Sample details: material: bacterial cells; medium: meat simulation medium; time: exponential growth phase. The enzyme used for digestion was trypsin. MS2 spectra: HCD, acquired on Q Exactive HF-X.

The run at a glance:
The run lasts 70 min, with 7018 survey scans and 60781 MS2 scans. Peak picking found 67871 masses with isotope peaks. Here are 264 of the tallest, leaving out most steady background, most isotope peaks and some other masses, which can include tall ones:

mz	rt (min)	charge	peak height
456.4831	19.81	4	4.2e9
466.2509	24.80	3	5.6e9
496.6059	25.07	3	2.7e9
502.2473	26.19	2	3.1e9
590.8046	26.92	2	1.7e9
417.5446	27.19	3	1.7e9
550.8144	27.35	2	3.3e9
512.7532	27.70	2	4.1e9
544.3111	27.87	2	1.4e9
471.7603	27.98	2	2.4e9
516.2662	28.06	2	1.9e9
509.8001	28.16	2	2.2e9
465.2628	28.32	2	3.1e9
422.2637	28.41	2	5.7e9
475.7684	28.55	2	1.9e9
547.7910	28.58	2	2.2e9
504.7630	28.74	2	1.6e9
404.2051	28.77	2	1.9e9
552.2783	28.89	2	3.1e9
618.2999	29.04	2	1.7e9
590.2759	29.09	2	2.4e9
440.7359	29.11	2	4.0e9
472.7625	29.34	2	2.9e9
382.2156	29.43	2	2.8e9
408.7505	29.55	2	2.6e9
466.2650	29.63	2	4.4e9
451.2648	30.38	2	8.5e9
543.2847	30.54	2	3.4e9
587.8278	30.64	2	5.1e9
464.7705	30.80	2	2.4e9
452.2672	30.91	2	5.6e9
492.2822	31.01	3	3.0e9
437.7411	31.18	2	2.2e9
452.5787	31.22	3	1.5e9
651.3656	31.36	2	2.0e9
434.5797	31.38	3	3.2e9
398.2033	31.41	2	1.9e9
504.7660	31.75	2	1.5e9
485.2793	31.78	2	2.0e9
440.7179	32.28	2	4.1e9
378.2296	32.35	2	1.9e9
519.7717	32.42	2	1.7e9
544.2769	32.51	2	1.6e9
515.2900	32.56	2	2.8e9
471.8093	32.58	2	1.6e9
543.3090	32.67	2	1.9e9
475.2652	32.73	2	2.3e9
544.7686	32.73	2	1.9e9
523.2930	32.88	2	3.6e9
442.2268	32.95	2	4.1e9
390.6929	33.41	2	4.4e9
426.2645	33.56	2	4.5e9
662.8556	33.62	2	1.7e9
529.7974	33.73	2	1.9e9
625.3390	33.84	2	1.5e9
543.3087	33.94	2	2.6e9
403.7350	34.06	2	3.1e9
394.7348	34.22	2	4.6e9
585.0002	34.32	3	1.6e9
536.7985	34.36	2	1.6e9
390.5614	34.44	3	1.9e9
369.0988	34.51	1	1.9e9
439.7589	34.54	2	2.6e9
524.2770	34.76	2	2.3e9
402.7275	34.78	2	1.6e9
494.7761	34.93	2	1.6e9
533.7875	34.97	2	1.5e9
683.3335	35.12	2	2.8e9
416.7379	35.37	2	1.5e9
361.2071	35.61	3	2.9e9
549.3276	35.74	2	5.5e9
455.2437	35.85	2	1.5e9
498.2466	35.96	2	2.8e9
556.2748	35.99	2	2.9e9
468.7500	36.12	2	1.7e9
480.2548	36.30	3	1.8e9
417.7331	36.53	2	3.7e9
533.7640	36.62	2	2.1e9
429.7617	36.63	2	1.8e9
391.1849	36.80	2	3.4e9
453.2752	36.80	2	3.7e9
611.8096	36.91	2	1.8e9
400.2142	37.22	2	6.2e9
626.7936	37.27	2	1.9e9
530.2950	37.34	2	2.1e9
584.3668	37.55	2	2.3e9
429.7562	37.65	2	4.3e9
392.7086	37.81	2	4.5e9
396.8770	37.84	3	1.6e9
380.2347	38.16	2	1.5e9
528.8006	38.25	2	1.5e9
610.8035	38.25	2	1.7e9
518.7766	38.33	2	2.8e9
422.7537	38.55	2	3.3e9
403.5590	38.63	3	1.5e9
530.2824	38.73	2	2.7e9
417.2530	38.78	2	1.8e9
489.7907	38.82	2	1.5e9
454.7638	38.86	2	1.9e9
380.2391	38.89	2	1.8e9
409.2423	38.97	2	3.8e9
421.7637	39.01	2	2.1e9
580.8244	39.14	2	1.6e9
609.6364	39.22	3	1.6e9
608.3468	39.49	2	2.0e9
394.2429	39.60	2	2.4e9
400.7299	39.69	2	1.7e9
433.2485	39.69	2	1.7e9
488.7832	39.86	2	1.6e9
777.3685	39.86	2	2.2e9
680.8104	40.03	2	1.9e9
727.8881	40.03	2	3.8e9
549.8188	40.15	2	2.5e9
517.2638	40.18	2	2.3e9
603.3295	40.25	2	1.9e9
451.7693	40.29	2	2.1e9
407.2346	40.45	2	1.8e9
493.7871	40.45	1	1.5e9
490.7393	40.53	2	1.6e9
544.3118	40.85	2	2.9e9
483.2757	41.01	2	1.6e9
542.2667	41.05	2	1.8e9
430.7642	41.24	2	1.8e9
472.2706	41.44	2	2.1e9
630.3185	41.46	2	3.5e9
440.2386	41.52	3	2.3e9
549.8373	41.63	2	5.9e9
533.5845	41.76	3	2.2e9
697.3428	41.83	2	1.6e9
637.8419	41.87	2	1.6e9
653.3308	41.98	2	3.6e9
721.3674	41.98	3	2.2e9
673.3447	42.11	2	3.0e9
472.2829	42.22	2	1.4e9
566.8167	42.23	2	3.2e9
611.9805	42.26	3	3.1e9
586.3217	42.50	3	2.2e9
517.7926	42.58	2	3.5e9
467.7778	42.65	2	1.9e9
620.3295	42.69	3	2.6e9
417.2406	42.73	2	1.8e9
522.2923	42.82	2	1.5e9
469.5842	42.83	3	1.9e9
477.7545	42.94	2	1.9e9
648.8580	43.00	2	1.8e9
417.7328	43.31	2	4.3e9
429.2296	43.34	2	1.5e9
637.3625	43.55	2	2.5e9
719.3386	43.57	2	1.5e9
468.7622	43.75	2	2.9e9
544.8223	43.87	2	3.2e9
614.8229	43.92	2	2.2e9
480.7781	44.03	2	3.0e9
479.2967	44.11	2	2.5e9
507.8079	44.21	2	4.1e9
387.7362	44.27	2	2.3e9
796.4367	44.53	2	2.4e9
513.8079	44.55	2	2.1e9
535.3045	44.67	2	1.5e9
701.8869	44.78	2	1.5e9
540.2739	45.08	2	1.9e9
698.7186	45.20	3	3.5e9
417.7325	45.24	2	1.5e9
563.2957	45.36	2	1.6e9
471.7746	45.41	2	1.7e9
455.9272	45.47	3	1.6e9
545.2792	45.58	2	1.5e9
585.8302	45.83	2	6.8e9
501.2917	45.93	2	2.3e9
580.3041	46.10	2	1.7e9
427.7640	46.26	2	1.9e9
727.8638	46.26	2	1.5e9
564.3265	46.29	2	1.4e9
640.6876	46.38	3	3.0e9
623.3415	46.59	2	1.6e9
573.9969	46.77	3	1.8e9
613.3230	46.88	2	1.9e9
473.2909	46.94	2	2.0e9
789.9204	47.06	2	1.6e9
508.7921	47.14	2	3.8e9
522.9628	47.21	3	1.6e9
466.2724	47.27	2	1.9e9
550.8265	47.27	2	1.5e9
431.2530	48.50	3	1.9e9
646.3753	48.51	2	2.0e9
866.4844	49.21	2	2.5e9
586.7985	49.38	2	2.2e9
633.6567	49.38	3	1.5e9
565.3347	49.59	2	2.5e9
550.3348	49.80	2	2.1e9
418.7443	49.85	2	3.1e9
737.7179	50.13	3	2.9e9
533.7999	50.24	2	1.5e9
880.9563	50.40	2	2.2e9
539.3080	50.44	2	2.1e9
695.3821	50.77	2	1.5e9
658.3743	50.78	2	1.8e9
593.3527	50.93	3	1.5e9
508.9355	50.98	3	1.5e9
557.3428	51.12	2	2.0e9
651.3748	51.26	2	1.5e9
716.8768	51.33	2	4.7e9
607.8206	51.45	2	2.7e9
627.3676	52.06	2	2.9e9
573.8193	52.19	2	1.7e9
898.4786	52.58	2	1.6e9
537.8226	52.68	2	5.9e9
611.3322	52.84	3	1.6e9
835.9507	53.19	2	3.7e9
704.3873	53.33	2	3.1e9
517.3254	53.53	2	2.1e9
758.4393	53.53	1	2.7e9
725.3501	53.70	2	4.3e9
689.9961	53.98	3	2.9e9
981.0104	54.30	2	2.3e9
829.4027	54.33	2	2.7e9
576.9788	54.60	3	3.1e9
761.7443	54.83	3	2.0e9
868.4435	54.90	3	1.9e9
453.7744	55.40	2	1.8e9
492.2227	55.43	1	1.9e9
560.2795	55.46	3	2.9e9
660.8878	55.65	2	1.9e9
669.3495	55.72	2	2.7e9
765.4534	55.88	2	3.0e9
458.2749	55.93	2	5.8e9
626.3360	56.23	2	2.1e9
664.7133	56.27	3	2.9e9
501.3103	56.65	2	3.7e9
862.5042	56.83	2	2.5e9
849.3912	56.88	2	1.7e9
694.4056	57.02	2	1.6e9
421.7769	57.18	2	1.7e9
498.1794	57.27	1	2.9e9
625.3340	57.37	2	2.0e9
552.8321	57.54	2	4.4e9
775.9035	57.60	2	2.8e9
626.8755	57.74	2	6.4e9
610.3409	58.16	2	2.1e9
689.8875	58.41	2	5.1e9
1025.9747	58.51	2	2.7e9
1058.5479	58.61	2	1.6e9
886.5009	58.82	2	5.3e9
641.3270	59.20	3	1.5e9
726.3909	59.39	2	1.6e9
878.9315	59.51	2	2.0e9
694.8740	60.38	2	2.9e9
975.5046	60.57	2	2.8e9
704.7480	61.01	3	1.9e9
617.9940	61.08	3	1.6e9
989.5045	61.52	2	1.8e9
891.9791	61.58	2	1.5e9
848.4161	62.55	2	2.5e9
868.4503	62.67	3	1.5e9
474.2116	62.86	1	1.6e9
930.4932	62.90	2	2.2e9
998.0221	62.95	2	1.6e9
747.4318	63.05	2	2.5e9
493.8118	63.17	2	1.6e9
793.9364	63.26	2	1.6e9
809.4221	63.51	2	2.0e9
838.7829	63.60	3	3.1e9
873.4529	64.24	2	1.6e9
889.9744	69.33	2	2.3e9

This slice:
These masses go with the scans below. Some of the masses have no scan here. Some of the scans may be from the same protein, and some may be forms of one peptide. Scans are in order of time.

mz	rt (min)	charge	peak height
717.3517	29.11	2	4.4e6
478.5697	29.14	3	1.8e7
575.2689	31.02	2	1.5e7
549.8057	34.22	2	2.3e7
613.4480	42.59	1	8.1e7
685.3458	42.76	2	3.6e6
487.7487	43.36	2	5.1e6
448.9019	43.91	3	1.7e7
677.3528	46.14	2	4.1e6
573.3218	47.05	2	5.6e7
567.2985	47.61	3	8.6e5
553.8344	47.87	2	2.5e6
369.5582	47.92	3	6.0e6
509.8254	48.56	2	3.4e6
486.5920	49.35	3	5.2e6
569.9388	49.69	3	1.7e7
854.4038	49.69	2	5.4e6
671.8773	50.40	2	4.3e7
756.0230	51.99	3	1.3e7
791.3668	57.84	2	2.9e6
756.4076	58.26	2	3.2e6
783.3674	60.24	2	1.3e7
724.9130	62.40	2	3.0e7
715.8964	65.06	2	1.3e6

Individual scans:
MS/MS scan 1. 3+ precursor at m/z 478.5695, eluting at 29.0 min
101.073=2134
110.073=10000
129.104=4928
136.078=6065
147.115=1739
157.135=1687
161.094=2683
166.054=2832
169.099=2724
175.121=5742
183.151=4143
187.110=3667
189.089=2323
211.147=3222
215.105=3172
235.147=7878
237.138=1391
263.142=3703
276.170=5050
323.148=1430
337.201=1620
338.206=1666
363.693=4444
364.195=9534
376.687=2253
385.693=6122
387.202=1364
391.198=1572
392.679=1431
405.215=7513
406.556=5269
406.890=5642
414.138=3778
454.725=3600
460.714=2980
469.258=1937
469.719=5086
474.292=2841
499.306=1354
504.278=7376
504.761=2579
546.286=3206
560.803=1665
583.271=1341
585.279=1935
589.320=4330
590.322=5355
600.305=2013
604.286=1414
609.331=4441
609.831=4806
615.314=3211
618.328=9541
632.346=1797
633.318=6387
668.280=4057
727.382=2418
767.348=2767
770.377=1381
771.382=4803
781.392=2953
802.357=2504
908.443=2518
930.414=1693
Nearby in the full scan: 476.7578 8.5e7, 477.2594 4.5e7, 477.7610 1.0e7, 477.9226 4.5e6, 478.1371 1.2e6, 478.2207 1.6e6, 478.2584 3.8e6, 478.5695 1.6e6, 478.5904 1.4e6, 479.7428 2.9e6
Best hit: QRWESDQVETR
Est. probability: 99%
Protein: Sucrose-6-phosphate hydrolase (KII88_00985, A0AB35FXG6)
Matched peaks:
405.215,y3
504.278,y4
175.121,y1
276.170,y2
615.314,y5-NH3
802.357,b6
101.073,a1
632.346,y5
930.414,b7
392.679,b6-H2O++
387.202,y3-H2O
583.271,b4-NH3
Probably mixed in: VDPIVHSVGHSER, charge 3, m/z 477.92; its peaks: b2 215.105, y3 391.198, y5 585.279, y7 771.382, y8 908.443

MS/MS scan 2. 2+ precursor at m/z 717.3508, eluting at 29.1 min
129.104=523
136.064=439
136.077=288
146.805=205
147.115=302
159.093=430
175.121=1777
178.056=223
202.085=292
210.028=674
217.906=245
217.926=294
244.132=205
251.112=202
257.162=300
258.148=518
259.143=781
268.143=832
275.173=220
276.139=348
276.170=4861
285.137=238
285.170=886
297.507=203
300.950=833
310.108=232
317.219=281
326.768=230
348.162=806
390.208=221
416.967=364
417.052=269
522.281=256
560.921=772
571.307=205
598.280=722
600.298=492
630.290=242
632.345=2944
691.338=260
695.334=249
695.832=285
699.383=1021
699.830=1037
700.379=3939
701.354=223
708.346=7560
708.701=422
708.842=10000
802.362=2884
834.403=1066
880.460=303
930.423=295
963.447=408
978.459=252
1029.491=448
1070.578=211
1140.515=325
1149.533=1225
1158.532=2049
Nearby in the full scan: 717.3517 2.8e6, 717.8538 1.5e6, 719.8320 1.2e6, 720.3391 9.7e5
The same neutral mass as scan 1, in a different charge state and at about the same time. The peaks in common include scan 1's b6, b7, y1, y2 and y5.
Best hit: QRWESDQVETR
Est. probability: 99%
Protein: Sucrose-6-phosphate hydrolase (KII88_00985, A0AB35FXG6)
Matched peaks:
708.842,precursor-NH3++
708.346,precursor-H2O++
276.170,y2
632.345,y5
802.362,b6
1158.532,b9
175.121,y1
1149.533,y9
834.403,y7
285.170,b2
268.143,b2-NH3
259.143,y2-NH3
600.298,b4
1029.491,b8
159.093,immonium W
963.447,y8
1140.515,b9-H2O
930.423,b7
630.290,b10++

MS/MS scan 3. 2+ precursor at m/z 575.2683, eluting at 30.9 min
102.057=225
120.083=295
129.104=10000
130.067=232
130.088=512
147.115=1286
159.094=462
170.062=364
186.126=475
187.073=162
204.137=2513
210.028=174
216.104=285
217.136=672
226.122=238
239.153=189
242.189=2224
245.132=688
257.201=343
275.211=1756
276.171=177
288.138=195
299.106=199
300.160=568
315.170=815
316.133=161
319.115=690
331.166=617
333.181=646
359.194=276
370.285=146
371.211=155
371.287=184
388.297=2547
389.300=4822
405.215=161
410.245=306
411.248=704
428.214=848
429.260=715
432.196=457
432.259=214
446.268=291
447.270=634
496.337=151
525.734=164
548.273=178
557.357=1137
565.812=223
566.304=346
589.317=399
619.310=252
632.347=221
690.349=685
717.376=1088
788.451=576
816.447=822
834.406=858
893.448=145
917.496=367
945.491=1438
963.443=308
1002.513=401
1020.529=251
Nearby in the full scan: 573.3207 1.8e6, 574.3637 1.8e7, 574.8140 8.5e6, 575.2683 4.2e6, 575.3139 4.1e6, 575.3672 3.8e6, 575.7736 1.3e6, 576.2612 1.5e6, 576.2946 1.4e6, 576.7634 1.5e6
Compared with scan 1, the neutral mass is about 284.16 Da lighter. The peaks in common include that scan's y2, y3 and y5.
Best hit: WESDQVETR
Est. probability: 90%
Protein: Sucrose-6-phosphate hydrolase (KII88_00985, A0AB35FXG6)
Matched peaks:
834.406,y7
159.094,immonium W
963.443,y8
102.057,immonium E
632.347,y5
288.138,a2
276.171,y2
316.133,b2
405.215,y3
Probably mixed in: VRDFAQVEGK, charge 2, m/z 574.81; its peaks: y1 147.115, y2 204.137, y3 333.181, b3 371.211, b5 589.317, b6 717.376, b7 816.447, y8 893.448, b8 945.491, b9 1002.513

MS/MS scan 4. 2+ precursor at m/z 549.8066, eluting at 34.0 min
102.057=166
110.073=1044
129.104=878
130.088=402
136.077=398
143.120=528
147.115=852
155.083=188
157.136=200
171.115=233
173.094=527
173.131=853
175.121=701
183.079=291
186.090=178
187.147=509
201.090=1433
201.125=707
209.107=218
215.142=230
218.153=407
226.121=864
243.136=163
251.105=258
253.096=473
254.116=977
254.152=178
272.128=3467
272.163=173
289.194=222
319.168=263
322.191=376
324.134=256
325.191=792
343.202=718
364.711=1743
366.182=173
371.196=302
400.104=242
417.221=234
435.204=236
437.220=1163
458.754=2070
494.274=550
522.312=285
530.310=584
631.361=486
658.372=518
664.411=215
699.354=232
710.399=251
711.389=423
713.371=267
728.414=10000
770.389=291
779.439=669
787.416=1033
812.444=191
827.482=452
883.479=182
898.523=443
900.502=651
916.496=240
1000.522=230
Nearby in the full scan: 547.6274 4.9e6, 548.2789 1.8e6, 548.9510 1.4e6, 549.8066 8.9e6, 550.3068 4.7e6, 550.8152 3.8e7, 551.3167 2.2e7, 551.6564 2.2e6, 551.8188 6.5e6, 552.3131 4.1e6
Best hit: EAAVPTIQNR
Est. probability: 99%
Protein: Sucrose-6-phosphate hydrolase (KII88_00985, A0AB35FXG6)
Matched peaks:
728.414,y6
272.128,b3
364.711,y6++
201.090,b2
254.116,b3-H2O
343.202,a4
175.121,y1
530.310,y4
143.120,int(AV-CO)
173.094,a2
187.147,int(TI-CO)
631.361,y5
827.482,y7
898.523,y8
711.389,y6-NH3
371.196,b4
183.079,b2-H2O
710.399,y6-H2O
417.221,y3
171.115,int(AV)
215.142,int(TI)
102.057,a1

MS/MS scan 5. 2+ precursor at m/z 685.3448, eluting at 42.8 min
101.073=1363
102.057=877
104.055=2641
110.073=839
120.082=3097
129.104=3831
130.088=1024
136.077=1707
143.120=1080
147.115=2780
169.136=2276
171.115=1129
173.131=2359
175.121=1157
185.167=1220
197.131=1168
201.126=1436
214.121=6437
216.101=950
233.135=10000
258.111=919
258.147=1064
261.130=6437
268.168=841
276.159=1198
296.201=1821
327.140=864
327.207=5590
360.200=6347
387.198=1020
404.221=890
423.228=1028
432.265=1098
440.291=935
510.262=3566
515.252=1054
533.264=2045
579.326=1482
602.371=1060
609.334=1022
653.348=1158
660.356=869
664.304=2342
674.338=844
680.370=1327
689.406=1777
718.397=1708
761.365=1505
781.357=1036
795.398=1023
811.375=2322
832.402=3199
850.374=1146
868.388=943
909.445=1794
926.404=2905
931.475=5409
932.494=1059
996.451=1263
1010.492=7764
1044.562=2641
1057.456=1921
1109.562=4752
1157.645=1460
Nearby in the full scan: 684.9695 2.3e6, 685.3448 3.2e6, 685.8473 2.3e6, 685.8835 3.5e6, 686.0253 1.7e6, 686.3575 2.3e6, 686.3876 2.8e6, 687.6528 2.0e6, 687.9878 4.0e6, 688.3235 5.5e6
Best hit: M(+15.99)LVTNDAVSFEK
Est. probability: 99%
Protein: Sucrose-6-phosphate hydrolase (KII88_00985, A0AB35FXG6)
Matched peaks:
233.135,a2
1010.492,y9
261.130,b2
360.200,b3
1109.562,y10
129.104,y1-H2O
510.262,y4
120.082,immonium F
147.115,y1
104.055,immonium M
173.131,int(VT-CO)
296.201,b3-CH4SO
909.445,y8
761.365,b7
201.126,int(VT)
680.370,y6
276.159,y2
197.131,b2-CH4SO
653.348,precursor-CH4SO++
171.115,int(AV)
143.120,int(AV-CO)
258.147,y2-H2O
423.228,y3
130.088,y1-NH3
795.398,y7
609.334,y5
216.101,int(TN)
102.057,immonium E
Probably mixed in: VNLIVASHGDFAK, charge 2, m/z 685.88; its peaks: b2 214.121, b3 327.207, b4 440.291, y6 674.338, y8 832.402, y9 931.475, y10 1044.562, y11 1157.645

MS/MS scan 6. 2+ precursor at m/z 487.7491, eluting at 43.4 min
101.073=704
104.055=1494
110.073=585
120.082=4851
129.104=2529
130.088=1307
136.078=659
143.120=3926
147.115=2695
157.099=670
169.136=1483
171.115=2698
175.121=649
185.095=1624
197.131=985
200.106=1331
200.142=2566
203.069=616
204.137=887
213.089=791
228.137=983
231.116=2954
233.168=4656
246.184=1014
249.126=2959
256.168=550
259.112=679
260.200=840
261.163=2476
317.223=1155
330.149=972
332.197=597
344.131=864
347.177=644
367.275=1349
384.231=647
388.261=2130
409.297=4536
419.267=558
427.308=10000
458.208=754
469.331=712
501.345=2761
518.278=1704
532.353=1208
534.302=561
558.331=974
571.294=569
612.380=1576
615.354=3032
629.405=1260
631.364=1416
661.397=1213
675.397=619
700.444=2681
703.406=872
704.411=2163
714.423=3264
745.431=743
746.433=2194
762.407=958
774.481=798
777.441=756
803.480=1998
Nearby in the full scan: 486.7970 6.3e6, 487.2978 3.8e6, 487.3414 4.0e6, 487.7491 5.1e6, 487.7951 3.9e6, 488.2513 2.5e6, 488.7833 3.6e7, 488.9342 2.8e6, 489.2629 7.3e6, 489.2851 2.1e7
Best hit: DPMIWQGK
Est. probability: 90%
Protein: Sucrose-6-phosphate hydrolase (KII88_00985, A0AB35FXG6)
Matched peaks:
147.115,y1
129.104,y1-H2O
518.278,y4
185.095,a2
104.055,immonium M
631.364,y5
130.088,y1-NH3
762.407,y6
204.137,y2
344.131,b3
213.089,b2
101.073,immonium Q
332.197,y3

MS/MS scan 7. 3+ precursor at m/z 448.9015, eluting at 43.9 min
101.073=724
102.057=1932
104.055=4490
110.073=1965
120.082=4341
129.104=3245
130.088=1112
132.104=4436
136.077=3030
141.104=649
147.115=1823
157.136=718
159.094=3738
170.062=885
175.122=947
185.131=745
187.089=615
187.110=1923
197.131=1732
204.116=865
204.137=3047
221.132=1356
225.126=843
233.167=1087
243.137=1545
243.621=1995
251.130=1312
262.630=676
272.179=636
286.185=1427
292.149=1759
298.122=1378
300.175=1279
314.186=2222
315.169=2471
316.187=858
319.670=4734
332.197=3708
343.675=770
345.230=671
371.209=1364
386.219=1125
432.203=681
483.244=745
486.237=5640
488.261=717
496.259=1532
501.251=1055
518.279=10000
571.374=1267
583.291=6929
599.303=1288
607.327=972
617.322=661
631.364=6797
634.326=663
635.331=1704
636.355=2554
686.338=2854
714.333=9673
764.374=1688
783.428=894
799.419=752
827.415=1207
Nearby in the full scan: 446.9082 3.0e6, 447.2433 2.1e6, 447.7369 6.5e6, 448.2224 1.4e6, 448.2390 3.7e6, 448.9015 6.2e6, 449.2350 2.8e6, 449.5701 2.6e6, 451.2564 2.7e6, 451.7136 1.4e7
Relative to scan 6, this peptide measures about 370.20 Da heavier. Shared peaks include that scan's y1, y2, y3, y4 and y5. Moved by the same mass: scan 6's b2 to 583.291 (b5 here), b3 to 714.333 (b6 here).
Best hit: DVRDPMIWQGK
Est. probability: 99%
Protein: Sucrose-6-phosphate hydrolase (KII88_00985, A0AB35FXG6)
Matched peaks:
518.279,y4
714.333,b6
583.291,b5
631.364,y5
486.237,b4
104.055,immonium M
159.094,immonium W
332.197,y3
129.104,y1-H2O
204.137,y2
686.338,a6
315.169,y3-NH3
314.186,y3-H2O
243.621,b4++
187.110,a2
147.115,y1
292.149,b5++
371.209,b3
251.130,y4-NH3++
300.175,int(IW)
827.415,b7
130.088,y1-NH3
501.251,y4-NH3
316.187,y5++
799.419,a7
101.073,immonium Q
272.179,int(IW-CO)

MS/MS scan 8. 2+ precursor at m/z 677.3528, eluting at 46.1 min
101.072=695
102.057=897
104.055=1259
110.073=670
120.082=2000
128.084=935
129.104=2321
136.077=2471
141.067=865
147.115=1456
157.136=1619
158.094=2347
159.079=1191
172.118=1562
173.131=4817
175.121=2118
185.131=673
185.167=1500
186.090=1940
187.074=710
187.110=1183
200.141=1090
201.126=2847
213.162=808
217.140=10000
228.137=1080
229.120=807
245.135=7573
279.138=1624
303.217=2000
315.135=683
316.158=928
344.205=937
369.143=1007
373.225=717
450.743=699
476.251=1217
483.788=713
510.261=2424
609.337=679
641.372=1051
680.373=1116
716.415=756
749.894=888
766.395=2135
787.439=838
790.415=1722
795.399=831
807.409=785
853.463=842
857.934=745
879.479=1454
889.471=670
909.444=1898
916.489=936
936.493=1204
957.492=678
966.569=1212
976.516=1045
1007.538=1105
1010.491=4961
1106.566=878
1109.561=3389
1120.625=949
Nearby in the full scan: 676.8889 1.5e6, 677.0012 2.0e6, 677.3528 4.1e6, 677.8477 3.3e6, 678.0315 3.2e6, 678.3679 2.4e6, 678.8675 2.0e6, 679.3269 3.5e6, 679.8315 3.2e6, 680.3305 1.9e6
Compared with scan 5, the neutral mass is about 15.98 Da lighter. Shared peaks include scan 5's y1, y4, y5, y6, y7, y8, y9 and y10.
Best hit: MLVTNDAVSFEK
Est. probability: 90%
Protein: Sucrose-6-phosphate hydrolase (KII88_00985, A0AB35FXG6)
Matched peaks:
217.140,a2
245.135,b2
1010.491,y9
1109.561,y10
510.261,y4
129.104,y1-H2O
120.082,immonium F
909.444,y8
147.115,y1
104.055,immonium M
680.373,y6
344.205,b3
102.057,immonium E
795.399,y7
609.337,y5
Probably mixed in: NAETDGYSALQLGYQDKR, charge 3, m/z 677.00; its peaks: y1 175.121, b2 186.090, y2 303.217, b3 315.135, y6 766.395, y7 879.479, y8 1007.538, y9 1120.625

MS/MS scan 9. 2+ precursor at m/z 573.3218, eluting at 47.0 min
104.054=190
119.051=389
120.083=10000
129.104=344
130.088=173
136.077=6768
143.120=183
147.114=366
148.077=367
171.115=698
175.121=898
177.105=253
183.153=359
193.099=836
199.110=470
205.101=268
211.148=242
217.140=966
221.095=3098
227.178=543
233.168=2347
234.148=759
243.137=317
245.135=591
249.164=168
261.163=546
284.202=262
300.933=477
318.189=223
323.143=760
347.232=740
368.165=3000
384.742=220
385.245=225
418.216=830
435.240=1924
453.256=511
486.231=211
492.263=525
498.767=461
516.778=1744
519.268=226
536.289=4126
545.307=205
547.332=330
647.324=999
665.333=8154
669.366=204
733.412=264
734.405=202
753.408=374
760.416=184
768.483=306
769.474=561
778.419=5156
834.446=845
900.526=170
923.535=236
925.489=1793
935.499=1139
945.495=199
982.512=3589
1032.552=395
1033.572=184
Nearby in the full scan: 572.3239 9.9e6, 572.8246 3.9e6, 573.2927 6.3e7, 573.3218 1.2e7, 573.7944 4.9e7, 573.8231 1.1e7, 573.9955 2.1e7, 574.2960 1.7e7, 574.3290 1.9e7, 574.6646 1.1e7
Best hit: IPTTADWTIK
Est. probability: 90%
Protein: Sucrose-6-phosphate hydrolase (KII88_00985, A0AB35FXG6)
Matched peaks:
516.778,y9++
935.499,y8
834.446,y7
1032.552,y9
147.114,y1
183.153,a2
129.104,y1-H2O
547.332,y4
733.412,y6
284.202,a3
211.148,b2
130.088,y1-NH3

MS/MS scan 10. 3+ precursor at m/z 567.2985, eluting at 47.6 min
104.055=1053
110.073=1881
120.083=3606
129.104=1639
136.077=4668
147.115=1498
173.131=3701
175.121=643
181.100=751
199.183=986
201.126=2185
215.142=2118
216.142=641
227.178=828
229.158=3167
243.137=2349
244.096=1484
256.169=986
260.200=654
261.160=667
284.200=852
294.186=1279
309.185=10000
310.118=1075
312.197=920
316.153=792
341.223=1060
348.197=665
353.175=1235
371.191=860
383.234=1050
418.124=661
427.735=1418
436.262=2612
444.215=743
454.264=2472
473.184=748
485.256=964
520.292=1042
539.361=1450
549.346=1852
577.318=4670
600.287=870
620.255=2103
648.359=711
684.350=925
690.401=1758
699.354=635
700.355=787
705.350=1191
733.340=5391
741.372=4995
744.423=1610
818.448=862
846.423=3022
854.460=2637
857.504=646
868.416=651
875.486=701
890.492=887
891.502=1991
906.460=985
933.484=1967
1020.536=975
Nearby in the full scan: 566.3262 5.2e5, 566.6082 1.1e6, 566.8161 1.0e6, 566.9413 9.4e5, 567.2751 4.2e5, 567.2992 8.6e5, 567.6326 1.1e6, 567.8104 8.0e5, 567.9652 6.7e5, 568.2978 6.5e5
Best hit: N(+0.98)GHYFLILGAQHSNK
Est. probability: 98%
Protein: Sucrose-6-phosphate hydrolase (KII88_00985, A0AB35FXG6)
Matched peaks:
733.340,b6
741.372,y7
136.077,immonium Y
120.083,immonium F
846.423,b7
854.460,y8
620.255,b5
110.073,immonium H
129.104,y1-H2O
147.115,y1
427.735,y8++
705.350,a6
310.118,b3
485.256,y4
684.350,y6
371.191,y7++
284.200,int(ILG)
473.184,b4
261.160,y2
348.197,y3

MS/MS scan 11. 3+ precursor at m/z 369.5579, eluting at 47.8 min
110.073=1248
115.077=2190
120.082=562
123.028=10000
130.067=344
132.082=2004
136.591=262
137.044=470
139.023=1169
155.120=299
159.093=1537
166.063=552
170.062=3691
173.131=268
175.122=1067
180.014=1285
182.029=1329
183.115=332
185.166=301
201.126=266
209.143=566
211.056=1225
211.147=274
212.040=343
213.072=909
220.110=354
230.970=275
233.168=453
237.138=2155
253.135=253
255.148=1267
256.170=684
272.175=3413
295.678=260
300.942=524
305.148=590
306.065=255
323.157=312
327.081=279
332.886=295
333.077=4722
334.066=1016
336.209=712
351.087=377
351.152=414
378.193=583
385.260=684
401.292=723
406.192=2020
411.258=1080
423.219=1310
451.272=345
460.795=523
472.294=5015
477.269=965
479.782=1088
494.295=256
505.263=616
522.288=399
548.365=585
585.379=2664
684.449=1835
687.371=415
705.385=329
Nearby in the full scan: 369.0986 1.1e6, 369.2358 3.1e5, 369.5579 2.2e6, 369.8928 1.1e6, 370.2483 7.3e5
Best hit: WVHVLSLPR
Est. probability: 99%
Protein: Sucrose-6-phosphate hydrolase (KII88_00985, A0AB35FXG6)
Matched peaks:
472.294,y4
272.175,y2
585.379,y5
684.449,y6
159.093,immonium W
423.219,b3
255.148,y2-NH3
110.073,immonium H
411.258,y7++
175.122,y1
336.209,int(VHV)
385.260,y3
460.795,y8++
522.288,b4
136.591,y2++
494.295,a4

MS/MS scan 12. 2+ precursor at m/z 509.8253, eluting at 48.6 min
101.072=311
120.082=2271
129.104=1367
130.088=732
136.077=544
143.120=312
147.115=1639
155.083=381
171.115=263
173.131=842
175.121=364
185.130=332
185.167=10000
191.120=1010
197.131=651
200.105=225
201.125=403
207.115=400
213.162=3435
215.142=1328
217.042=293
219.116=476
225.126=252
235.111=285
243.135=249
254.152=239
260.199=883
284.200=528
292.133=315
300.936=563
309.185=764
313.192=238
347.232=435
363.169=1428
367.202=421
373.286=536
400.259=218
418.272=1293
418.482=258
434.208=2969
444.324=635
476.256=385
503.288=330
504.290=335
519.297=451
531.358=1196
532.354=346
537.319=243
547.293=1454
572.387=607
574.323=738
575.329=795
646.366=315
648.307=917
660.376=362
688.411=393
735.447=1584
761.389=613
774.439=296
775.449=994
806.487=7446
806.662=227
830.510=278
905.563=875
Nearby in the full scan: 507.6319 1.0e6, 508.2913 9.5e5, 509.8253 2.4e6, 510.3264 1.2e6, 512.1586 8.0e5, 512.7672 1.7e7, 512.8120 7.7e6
Best hit: LVAYQAILK
Est. probability: 99%
Protein: Sugar transporter (KII88_03085, A0AB35FY23)
Matched peaks:
185.167,a2
806.487,y7
213.162,b2
434.208,int(AYQA)
147.115,y1
735.447,y6
363.169,int(AYQ)
129.104,y1-H2O
260.199,y2
905.563,y8
575.329,b5
130.088,y1-NH3
444.324,y4
572.387,y5
136.077,immonium Y
373.286,y3
284.200,b3
207.115,int(AY-CO)
476.256,int(YQAI)
185.130,int(AI)
292.133,int(YQ)
646.366,b6
143.120,int(VA-CO)
101.072,immonium Q
235.111,int(AY)
171.115,int(VA)
313.192,int(QAI)
200.105,int(QA)

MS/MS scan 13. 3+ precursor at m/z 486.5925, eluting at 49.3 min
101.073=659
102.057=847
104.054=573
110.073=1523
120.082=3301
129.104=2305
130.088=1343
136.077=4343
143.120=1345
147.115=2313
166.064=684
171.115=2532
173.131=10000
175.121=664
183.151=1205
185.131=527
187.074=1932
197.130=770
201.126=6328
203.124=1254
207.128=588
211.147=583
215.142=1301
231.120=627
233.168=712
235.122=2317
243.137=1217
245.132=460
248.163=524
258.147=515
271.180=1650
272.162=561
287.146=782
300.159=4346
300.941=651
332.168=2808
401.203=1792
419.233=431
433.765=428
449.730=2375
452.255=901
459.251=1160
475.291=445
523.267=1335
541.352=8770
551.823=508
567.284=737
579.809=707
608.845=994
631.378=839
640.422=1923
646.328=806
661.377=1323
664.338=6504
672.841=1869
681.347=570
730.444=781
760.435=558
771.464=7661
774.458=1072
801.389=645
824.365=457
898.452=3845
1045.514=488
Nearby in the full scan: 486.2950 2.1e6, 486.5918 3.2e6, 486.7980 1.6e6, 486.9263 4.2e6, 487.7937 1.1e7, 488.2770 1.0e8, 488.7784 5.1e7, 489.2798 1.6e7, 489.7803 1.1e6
Best hit: LGELFPHPN(+0.98)GFTK
Est. probability: 99%
Protein: Sucrose-6-phosphate hydrolase (KII88_00985, A0AB35FXG6)
Matched peaks:
664.338,y6
300.159,b3
898.452,y8
120.082,immonium F
171.115,b2
449.730,y8++
147.115,y1
129.104,y1-H2O
672.841,y12++
401.203,y7++
110.073,immonium H
143.120,a2
130.088,y1-NH3
523.267,y9++
452.255,y4
102.057,immonium E
646.328,y6-H2O
567.284,y5
579.809,y10++
272.162,a3
248.163,y2
1045.514,y9

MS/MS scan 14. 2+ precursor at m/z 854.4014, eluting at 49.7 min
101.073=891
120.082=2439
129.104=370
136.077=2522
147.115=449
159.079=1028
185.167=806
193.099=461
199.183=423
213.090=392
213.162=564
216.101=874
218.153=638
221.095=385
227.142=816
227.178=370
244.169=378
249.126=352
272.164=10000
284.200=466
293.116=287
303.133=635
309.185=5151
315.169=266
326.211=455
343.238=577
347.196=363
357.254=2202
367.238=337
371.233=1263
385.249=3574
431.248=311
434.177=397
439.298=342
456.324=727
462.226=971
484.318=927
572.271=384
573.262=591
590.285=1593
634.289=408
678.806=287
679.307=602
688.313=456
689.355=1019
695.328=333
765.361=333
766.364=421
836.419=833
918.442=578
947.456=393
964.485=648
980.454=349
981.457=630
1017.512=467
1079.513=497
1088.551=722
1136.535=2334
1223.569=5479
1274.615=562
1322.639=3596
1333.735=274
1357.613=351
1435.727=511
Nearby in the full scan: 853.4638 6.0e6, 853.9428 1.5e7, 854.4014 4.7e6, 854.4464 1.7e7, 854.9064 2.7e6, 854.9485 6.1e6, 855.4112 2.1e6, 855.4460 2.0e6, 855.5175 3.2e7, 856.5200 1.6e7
Best hit: SSQMWAVSDDGIHFK
Est. probability: 90%
Protein: Sucrose-6-phosphate hydrolase (KII88_00985, A0AB35FXG6)
Matched peaks:
120.082,immonium F
101.073,immonium Q
1088.551,y10
303.133,b3
918.442,y8
1017.512,y9
147.115,y1
434.177,b4
129.104,y1-H2O
431.248,y3
Probably mixed in: TGLIVSGDQFVQDEAK, charge 2, m/z 853.94; its peaks: b2 159.079, y2 218.153, b3 272.164, y3 347.196, b4 385.249, y4 462.226, b5 484.318, y5 590.285, y6 689.355, y7 836.419, y8 964.485, y9 1079.513, y10 1136.535, y11 1223.569, y12 1322.639, y13 1435.727

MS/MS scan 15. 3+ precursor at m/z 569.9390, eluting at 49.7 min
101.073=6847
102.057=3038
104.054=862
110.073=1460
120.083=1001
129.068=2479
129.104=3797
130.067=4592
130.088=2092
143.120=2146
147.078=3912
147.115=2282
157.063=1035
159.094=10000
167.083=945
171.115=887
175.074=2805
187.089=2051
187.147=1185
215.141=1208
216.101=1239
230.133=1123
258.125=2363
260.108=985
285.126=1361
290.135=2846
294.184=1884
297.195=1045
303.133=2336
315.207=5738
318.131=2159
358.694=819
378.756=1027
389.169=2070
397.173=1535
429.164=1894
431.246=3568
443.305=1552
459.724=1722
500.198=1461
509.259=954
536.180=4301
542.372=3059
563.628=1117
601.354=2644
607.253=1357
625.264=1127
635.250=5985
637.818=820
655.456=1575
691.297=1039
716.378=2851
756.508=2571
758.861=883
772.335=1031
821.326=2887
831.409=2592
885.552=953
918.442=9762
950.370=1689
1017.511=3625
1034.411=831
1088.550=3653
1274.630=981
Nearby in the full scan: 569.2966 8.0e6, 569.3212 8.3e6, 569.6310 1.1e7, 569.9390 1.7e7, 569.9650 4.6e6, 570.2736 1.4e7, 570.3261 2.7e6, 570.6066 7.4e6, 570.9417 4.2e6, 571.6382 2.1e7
Same neutral mass as scan 14, in a different charge state and at about the same time. Shared peaks include scan 14's b3, y1, y3, y8, y9 and y10.
Best hit: SSQMWAVSDDGIHFK
Est. probability: 99%
Protein: Sucrose-6-phosphate hydrolase (KII88_00985, A0AB35FXG6)
Matched peaks:
159.094,immonium W
918.442,y8
101.073,immonium Q
147.078,a2
129.104,y1-H2O
1088.550,y10
1017.511,y9
431.246,y3
716.378,y6
290.135,int(MW-CO)
175.074,b2
601.354,y5
831.409,y7
258.125,int(WA)
303.133,b3
147.115,y1
318.131,int(MW)
143.120,int(AV-CO)
130.088,y1-NH3
389.169,int(MWA)
294.184,y2
459.724,y8++
110.073,immonium H
285.126,b3-H2O
216.101,int(SQ)
230.133,int(WA-CO)
691.297,b6
157.063,b2-H2O
120.083,immonium F
260.108,int(QM)
1274.630,y11
509.259,y9++
171.115,int(AV)
758.861,y13-NH3++
104.054,immonium M
637.818,y11++
358.694,y6++

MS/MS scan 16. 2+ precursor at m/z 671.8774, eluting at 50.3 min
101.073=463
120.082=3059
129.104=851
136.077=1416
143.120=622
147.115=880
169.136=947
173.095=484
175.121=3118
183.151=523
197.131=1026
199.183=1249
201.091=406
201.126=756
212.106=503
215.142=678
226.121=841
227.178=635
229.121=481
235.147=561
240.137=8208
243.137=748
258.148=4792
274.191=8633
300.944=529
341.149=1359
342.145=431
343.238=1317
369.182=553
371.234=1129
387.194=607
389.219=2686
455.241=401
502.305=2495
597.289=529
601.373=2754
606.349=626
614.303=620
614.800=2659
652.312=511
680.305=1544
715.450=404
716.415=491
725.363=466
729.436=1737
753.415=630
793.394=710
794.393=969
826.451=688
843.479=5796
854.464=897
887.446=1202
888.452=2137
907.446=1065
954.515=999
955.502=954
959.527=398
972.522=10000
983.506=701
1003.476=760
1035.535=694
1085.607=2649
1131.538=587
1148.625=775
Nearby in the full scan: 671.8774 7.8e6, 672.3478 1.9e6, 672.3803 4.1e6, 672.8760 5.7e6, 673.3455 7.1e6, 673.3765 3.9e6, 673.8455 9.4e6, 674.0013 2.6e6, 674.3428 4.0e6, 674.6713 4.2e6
Best hit: GSLIENQVLDVR
Est. probability: 99%
Protein: Sucrose-6-phosphate hydrolase (KII88_00985, A0AB35FXG6)
Matched peaks:
972.522,y8
274.191,y2
240.137,b3-H2O
843.479,y7
258.148,b3
175.121,y1
601.373,y5
389.219,y3
1085.607,y9
502.305,y4
729.436,y6
343.238,a4
199.183,int(LI-CO)
371.234,b4
954.515,y8-H2O
955.502,y8-NH3
201.126,int(SL)
243.137,int(IE)
826.451,y7-NH3
215.142,int(IE-CO)
227.178,int(LI)
597.289,b6-NH3
229.121,int(LD)
101.073,immonium Q

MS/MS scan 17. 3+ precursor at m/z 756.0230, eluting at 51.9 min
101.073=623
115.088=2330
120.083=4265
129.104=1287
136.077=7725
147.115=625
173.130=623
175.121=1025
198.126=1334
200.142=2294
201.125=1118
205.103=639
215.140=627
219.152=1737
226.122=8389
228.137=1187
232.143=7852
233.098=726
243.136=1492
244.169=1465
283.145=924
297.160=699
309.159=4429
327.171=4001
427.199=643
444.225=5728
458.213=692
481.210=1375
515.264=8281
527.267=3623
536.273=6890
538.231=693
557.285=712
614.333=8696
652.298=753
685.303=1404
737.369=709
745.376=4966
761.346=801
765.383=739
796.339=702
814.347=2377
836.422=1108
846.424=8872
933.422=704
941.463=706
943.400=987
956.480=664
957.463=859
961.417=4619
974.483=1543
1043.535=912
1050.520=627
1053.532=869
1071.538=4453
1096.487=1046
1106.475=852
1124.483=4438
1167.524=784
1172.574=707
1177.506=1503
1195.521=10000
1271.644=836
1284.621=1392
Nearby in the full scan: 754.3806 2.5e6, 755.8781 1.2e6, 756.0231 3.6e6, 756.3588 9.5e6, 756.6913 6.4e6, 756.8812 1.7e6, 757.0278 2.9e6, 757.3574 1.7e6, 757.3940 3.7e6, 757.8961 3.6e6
Best hit: EVDHGFEFYAPQTMVAPDGR
Est. probability: 99%
Protein: Sucrose-6-phosphate hydrolase (KII88_00985, A0AB35FXG6)
Matched peaks:
1195.521,b10
846.424,y8
614.333,y6
226.122,int(PQ)
515.264,y5
232.143,y2
136.077,immonium Y
536.273,y10++
444.225,y4
745.376,y7
961.417,b8
1071.538,y10
1124.483,b9
309.159,int(PQT-H2O)
120.083,immonium F
327.171,int(PQT)
527.267,y10-H2O++
814.347,b7
974.483,y9
1177.506,b10-H2O
685.303,b6
481.210,b4
198.126,int(PQ-CO)
201.125,a2
1096.487,a9
175.121,y1
943.400,b8-H2O
1053.532,y10-H2O
957.463,y9-NH3
1106.475,b9-H2O
761.346,b13++
1167.524,a10
233.098,int(TM)
557.285,int(PQTMV)
933.422,a8
796.339,b7-H2O
297.160,int(APQ)
538.231,b5
458.213,int(PQTM)
956.480,y9-H2O
427.199,y4-NH3
205.103,int(TM-CO)
101.073,immonium Q

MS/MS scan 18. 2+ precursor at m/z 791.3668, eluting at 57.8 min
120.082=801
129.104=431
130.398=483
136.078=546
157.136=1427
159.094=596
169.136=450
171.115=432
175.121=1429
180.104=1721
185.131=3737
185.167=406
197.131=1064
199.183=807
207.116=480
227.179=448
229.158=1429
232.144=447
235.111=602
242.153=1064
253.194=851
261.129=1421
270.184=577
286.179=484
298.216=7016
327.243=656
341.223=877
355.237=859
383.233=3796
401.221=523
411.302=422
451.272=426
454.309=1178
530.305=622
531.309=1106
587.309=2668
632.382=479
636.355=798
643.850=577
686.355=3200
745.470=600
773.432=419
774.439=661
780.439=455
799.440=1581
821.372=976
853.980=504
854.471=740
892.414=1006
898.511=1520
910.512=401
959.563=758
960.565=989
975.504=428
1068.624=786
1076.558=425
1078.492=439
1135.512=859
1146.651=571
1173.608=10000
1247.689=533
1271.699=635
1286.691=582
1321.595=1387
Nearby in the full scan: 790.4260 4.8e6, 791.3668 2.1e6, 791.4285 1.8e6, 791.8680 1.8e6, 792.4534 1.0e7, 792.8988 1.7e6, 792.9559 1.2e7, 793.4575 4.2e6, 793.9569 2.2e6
Best hit: IM(+15.99)WGWAGMMTPER
Est. probability: 90%
Protein: Sucrose-6-phosphate hydrolase (KII88_00985, A0AB35FXG6)
Matched peaks:
175.121,y1
261.129,b2
1321.595,y11
197.131,b2-CH4SO
892.414,y8
821.372,y7
1135.512,y10
159.094,immonium W
401.221,y3
1078.492,y9

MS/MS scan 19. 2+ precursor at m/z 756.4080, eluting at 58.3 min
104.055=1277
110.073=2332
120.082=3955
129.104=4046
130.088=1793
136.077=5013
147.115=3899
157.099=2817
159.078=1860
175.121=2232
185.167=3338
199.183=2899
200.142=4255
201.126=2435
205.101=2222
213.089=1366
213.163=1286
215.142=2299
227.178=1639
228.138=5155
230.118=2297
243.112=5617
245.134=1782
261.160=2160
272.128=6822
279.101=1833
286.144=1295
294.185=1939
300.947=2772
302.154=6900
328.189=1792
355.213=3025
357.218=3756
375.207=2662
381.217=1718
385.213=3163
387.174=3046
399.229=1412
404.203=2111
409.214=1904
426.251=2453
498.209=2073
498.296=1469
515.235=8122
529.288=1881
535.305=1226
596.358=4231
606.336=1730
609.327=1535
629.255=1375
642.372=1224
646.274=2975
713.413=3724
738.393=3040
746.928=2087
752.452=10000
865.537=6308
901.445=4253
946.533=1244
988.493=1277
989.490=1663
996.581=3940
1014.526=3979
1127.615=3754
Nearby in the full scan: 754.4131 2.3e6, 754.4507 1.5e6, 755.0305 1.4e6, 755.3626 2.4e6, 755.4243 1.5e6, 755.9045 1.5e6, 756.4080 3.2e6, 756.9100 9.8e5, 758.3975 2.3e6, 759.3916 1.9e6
Best hit: VGDIIIYESIDFK
Est. probability: 90%
Protein: Sucrose-6-phosphate hydrolase (KII88_00985, A0AB35FXG6)
Matched peaks:
272.128,b3
136.077,immonium Y
901.445,y7
129.104,a2
1014.526,y8
120.082,immonium F
147.115,y1
357.218,a4
1127.615,y9
385.213,b4
157.099,b2
294.185,y2
409.214,y3
130.088,y1-NH3
609.327,y5
498.296,b5
399.229,int(GDII)
286.144,int(GDI)

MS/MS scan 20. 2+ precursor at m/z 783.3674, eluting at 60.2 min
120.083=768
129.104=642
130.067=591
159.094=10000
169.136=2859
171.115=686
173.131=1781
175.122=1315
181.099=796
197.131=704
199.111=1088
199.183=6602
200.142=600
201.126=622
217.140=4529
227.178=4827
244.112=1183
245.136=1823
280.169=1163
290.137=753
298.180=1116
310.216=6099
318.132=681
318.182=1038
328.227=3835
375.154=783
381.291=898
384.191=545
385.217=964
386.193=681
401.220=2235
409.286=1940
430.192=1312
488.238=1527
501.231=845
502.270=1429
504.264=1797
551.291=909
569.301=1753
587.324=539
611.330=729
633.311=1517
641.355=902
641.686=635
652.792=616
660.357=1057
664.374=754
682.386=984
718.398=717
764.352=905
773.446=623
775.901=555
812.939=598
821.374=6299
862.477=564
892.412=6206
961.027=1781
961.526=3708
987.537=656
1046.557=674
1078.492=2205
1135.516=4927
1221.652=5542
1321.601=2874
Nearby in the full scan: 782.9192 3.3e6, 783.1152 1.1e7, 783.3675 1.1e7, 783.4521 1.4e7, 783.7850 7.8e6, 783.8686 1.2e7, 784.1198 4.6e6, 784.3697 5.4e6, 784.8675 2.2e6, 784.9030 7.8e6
Against scan 18, the neutral mass is about 16.00 Da lighter. The peaks in common include that scan's y1, y3, y7, y8, y9, y10 and y11. Shifted by that mass: scan 18's b2 to 245.136.
Best hit: IMWGWAGMMTPER
Est. probability: 99%
Protein: Sucrose-6-phosphate hydrolase (KII88_00985, A0AB35FXG6)
Matched peaks:
159.094,immonium W
821.374,y7
892.412,y8
1135.516,y10
217.140,a2
1321.601,y11
401.220,y3
1078.492,y9
245.136,b2
488.238,b4
633.311,y5
502.270,y4
175.122,y1
430.192,int(WGW)
244.112,int(WG)
199.111,int(TP)
764.352,y6
501.231,int(WGWA)
181.099,int(TP-H2O)
375.154,int(MWG)
290.137,int(MW-CO)
171.115,int(TP-CO)
318.132,int(MW)
652.792,y11-NH3++
384.191,y3-NH3
Probably mixed in: LITVPTVSTTIPHDVLGVWGGGK, charge 3, m/z 783.12; its peaks: b2 227.178, y4 318.182, b3 328.227, y5 504.264, y7 660.357, y8 773.446, y10 987.537, y12 1221.652

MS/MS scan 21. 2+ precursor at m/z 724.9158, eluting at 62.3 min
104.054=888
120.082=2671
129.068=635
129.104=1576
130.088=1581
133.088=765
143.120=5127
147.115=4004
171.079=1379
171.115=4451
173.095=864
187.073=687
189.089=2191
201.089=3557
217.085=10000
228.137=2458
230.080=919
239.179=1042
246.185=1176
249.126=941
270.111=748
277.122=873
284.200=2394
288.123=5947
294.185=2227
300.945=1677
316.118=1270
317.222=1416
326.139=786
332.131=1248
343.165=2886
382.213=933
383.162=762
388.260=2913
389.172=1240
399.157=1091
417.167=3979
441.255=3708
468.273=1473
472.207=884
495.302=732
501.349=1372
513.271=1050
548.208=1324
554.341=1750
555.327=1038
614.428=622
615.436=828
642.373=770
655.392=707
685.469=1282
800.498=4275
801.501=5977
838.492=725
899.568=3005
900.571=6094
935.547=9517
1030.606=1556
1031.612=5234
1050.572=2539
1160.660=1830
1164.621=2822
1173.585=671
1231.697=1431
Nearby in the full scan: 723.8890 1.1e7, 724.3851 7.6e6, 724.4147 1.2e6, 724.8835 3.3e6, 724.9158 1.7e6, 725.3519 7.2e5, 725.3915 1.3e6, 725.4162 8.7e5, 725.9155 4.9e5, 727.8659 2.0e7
Best hit: GLLNDPNGLIFFK picked at isotope +1
Est. probability: 99%
Protein: Sucrose-6-phosphate hydrolase (KII88_00985, A0AB35FXG6)
Matched peaks:
935.547,y8
143.120,a2
171.115,b2
147.115,y1
441.255,y3
343.165,int(LND)
1164.621,y10
120.082,immonium F
1050.572,y9
284.200,b3
294.185,y2
554.341,y4
130.088,y1-NH3
129.104,y1-H2O
468.273,y8++
513.271,b5
382.213,int(PNGL)
642.373,int(PNGLIF)
495.302,int(PNGLI)
838.492,y7

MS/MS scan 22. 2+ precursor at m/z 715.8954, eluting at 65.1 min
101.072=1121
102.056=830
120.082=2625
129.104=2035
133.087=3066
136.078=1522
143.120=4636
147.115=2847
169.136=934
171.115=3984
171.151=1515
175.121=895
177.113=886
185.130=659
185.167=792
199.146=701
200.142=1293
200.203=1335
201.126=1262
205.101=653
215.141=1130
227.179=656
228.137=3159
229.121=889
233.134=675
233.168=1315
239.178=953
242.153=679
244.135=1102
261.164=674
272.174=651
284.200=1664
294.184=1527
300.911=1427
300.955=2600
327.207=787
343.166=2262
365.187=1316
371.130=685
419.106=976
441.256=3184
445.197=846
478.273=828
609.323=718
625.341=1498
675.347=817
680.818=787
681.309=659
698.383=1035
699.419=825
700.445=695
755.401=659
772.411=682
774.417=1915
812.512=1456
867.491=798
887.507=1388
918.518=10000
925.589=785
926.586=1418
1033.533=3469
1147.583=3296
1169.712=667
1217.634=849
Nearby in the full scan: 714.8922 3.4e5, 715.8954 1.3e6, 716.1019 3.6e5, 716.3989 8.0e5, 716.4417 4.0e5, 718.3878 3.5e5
Best hit: GLLNDPN(-17.03)GLIFFK
Est. probability: 70%
Other candidates: another sequence or form, 30%
Protein: Sucrose-6-phosphate hydrolase (KII88_00985, A0AB35FXG6), if the peptide is right
Matched peaks:
918.518,y8
143.120,a2
171.115,b2
1147.583,y10
441.256,y3
147.115,y1
120.082,immonium F
343.166,int(LND)
129.104,y1-H2O
284.200,b3
294.184,y2
625.341,int(PN(-17.03)GLIF)
365.187,int(PN(-17.03)GL)
478.273,int(PN(-17.03)GLI)

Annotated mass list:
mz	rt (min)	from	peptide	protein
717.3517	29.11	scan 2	QRWESDQVETR	Sucrose-6-phosphate hydrolase (A0AB35FXG6)
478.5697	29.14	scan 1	QRWESDQVETR	Sucrose-6-phosphate hydrolase (A0AB35FXG6)
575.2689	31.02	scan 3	WESDQVETR	Sucrose-6-phosphate hydrolase (A0AB35FXG6)
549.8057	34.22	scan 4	EAAVPTIQNR	Sucrose-6-phosphate hydrolase (A0AB35FXG6)
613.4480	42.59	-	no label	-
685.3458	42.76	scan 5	M(+15.99)LVTNDAVSFEK	Sucrose-6-phosphate hydrolase (A0AB35FXG6)
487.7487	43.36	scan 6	DPMIWQGK	Sucrose-6-phosphate hydrolase (A0AB35FXG6)
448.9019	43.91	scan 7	DVRDPMIWQGK	Sucrose-6-phosphate hydrolase (A0AB35FXG6)
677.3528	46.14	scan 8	MLVTNDAVSFEK	Sucrose-6-phosphate hydrolase (A0AB35FXG6)
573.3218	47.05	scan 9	IPTTADWTIK	Sucrose-6-phosphate hydrolase (A0AB35FXG6)
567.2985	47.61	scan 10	N(+0.98)GHYFLILGAQHSNK	Sucrose-6-phosphate hydrolase (A0AB35FXG6)
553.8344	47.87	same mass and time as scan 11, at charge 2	WVHVLSLPR	Sucrose-6-phosphate hydrolase (A0AB35FXG6)
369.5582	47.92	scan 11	WVHVLSLPR	Sucrose-6-phosphate hydrolase (A0AB35FXG6)
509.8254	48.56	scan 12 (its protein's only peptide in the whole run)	LVAYQAILK	Sugar transporter (A0AB35FY23) (rests on one peptide)
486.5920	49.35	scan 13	LGELFPHPN(+0.98)GFTK	Sucrose-6-phosphate hydrolase (A0AB35FXG6)
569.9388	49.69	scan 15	SSQMWAVSDDGIHFK	Sucrose-6-phosphate hydrolase (A0AB35FXG6)
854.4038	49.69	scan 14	SSQMWAVSDDGIHFK	Sucrose-6-phosphate hydrolase (A0AB35FXG6)
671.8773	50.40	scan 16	GSLIENQVLDVR	Sucrose-6-phosphate hydrolase (A0AB35FXG6)
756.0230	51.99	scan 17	EVDHGFEFYAPQTMVAPDGR	Sucrose-6-phosphate hydrolase (A0AB35FXG6)
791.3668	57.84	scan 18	IM(+15.99)WGWAGMMTPER	Sucrose-6-phosphate hydrolase (A0AB35FXG6)
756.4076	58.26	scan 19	VGDIIIYESIDFK	Sucrose-6-phosphate hydrolase (A0AB35FXG6)
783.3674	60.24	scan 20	IMWGWAGMMTPER	Sucrose-6-phosphate hydrolase (A0AB35FXG6)
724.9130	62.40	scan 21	GLLNDPNGLIFFK picked at isotope +1	Sucrose-6-phosphate hydrolase (A0AB35FXG6)
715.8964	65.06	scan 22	GLLNDPN(-17.03)GLIFFK (uncertain)	Sucrose-6-phosphate hydrolase (A0AB35FXG6), if the peptide is right

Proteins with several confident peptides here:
- Scans 1, 2, 3, 4, 5, 6, 7, 8, 9, 10, 11, 13, 14, 15, 16, 17, 18, 19, 20 and 21: 16 peptides of Sucrose-6-phosphate hydrolase (KII88_00985, A0AB35FXG6). These scans cover residues 1-12, 20-32, 113-127, 129-180, 186-197, 259-278, 280-302, 304-312, 349-358 and 377-387 of its 421 residues. Scan 22 may belong here too.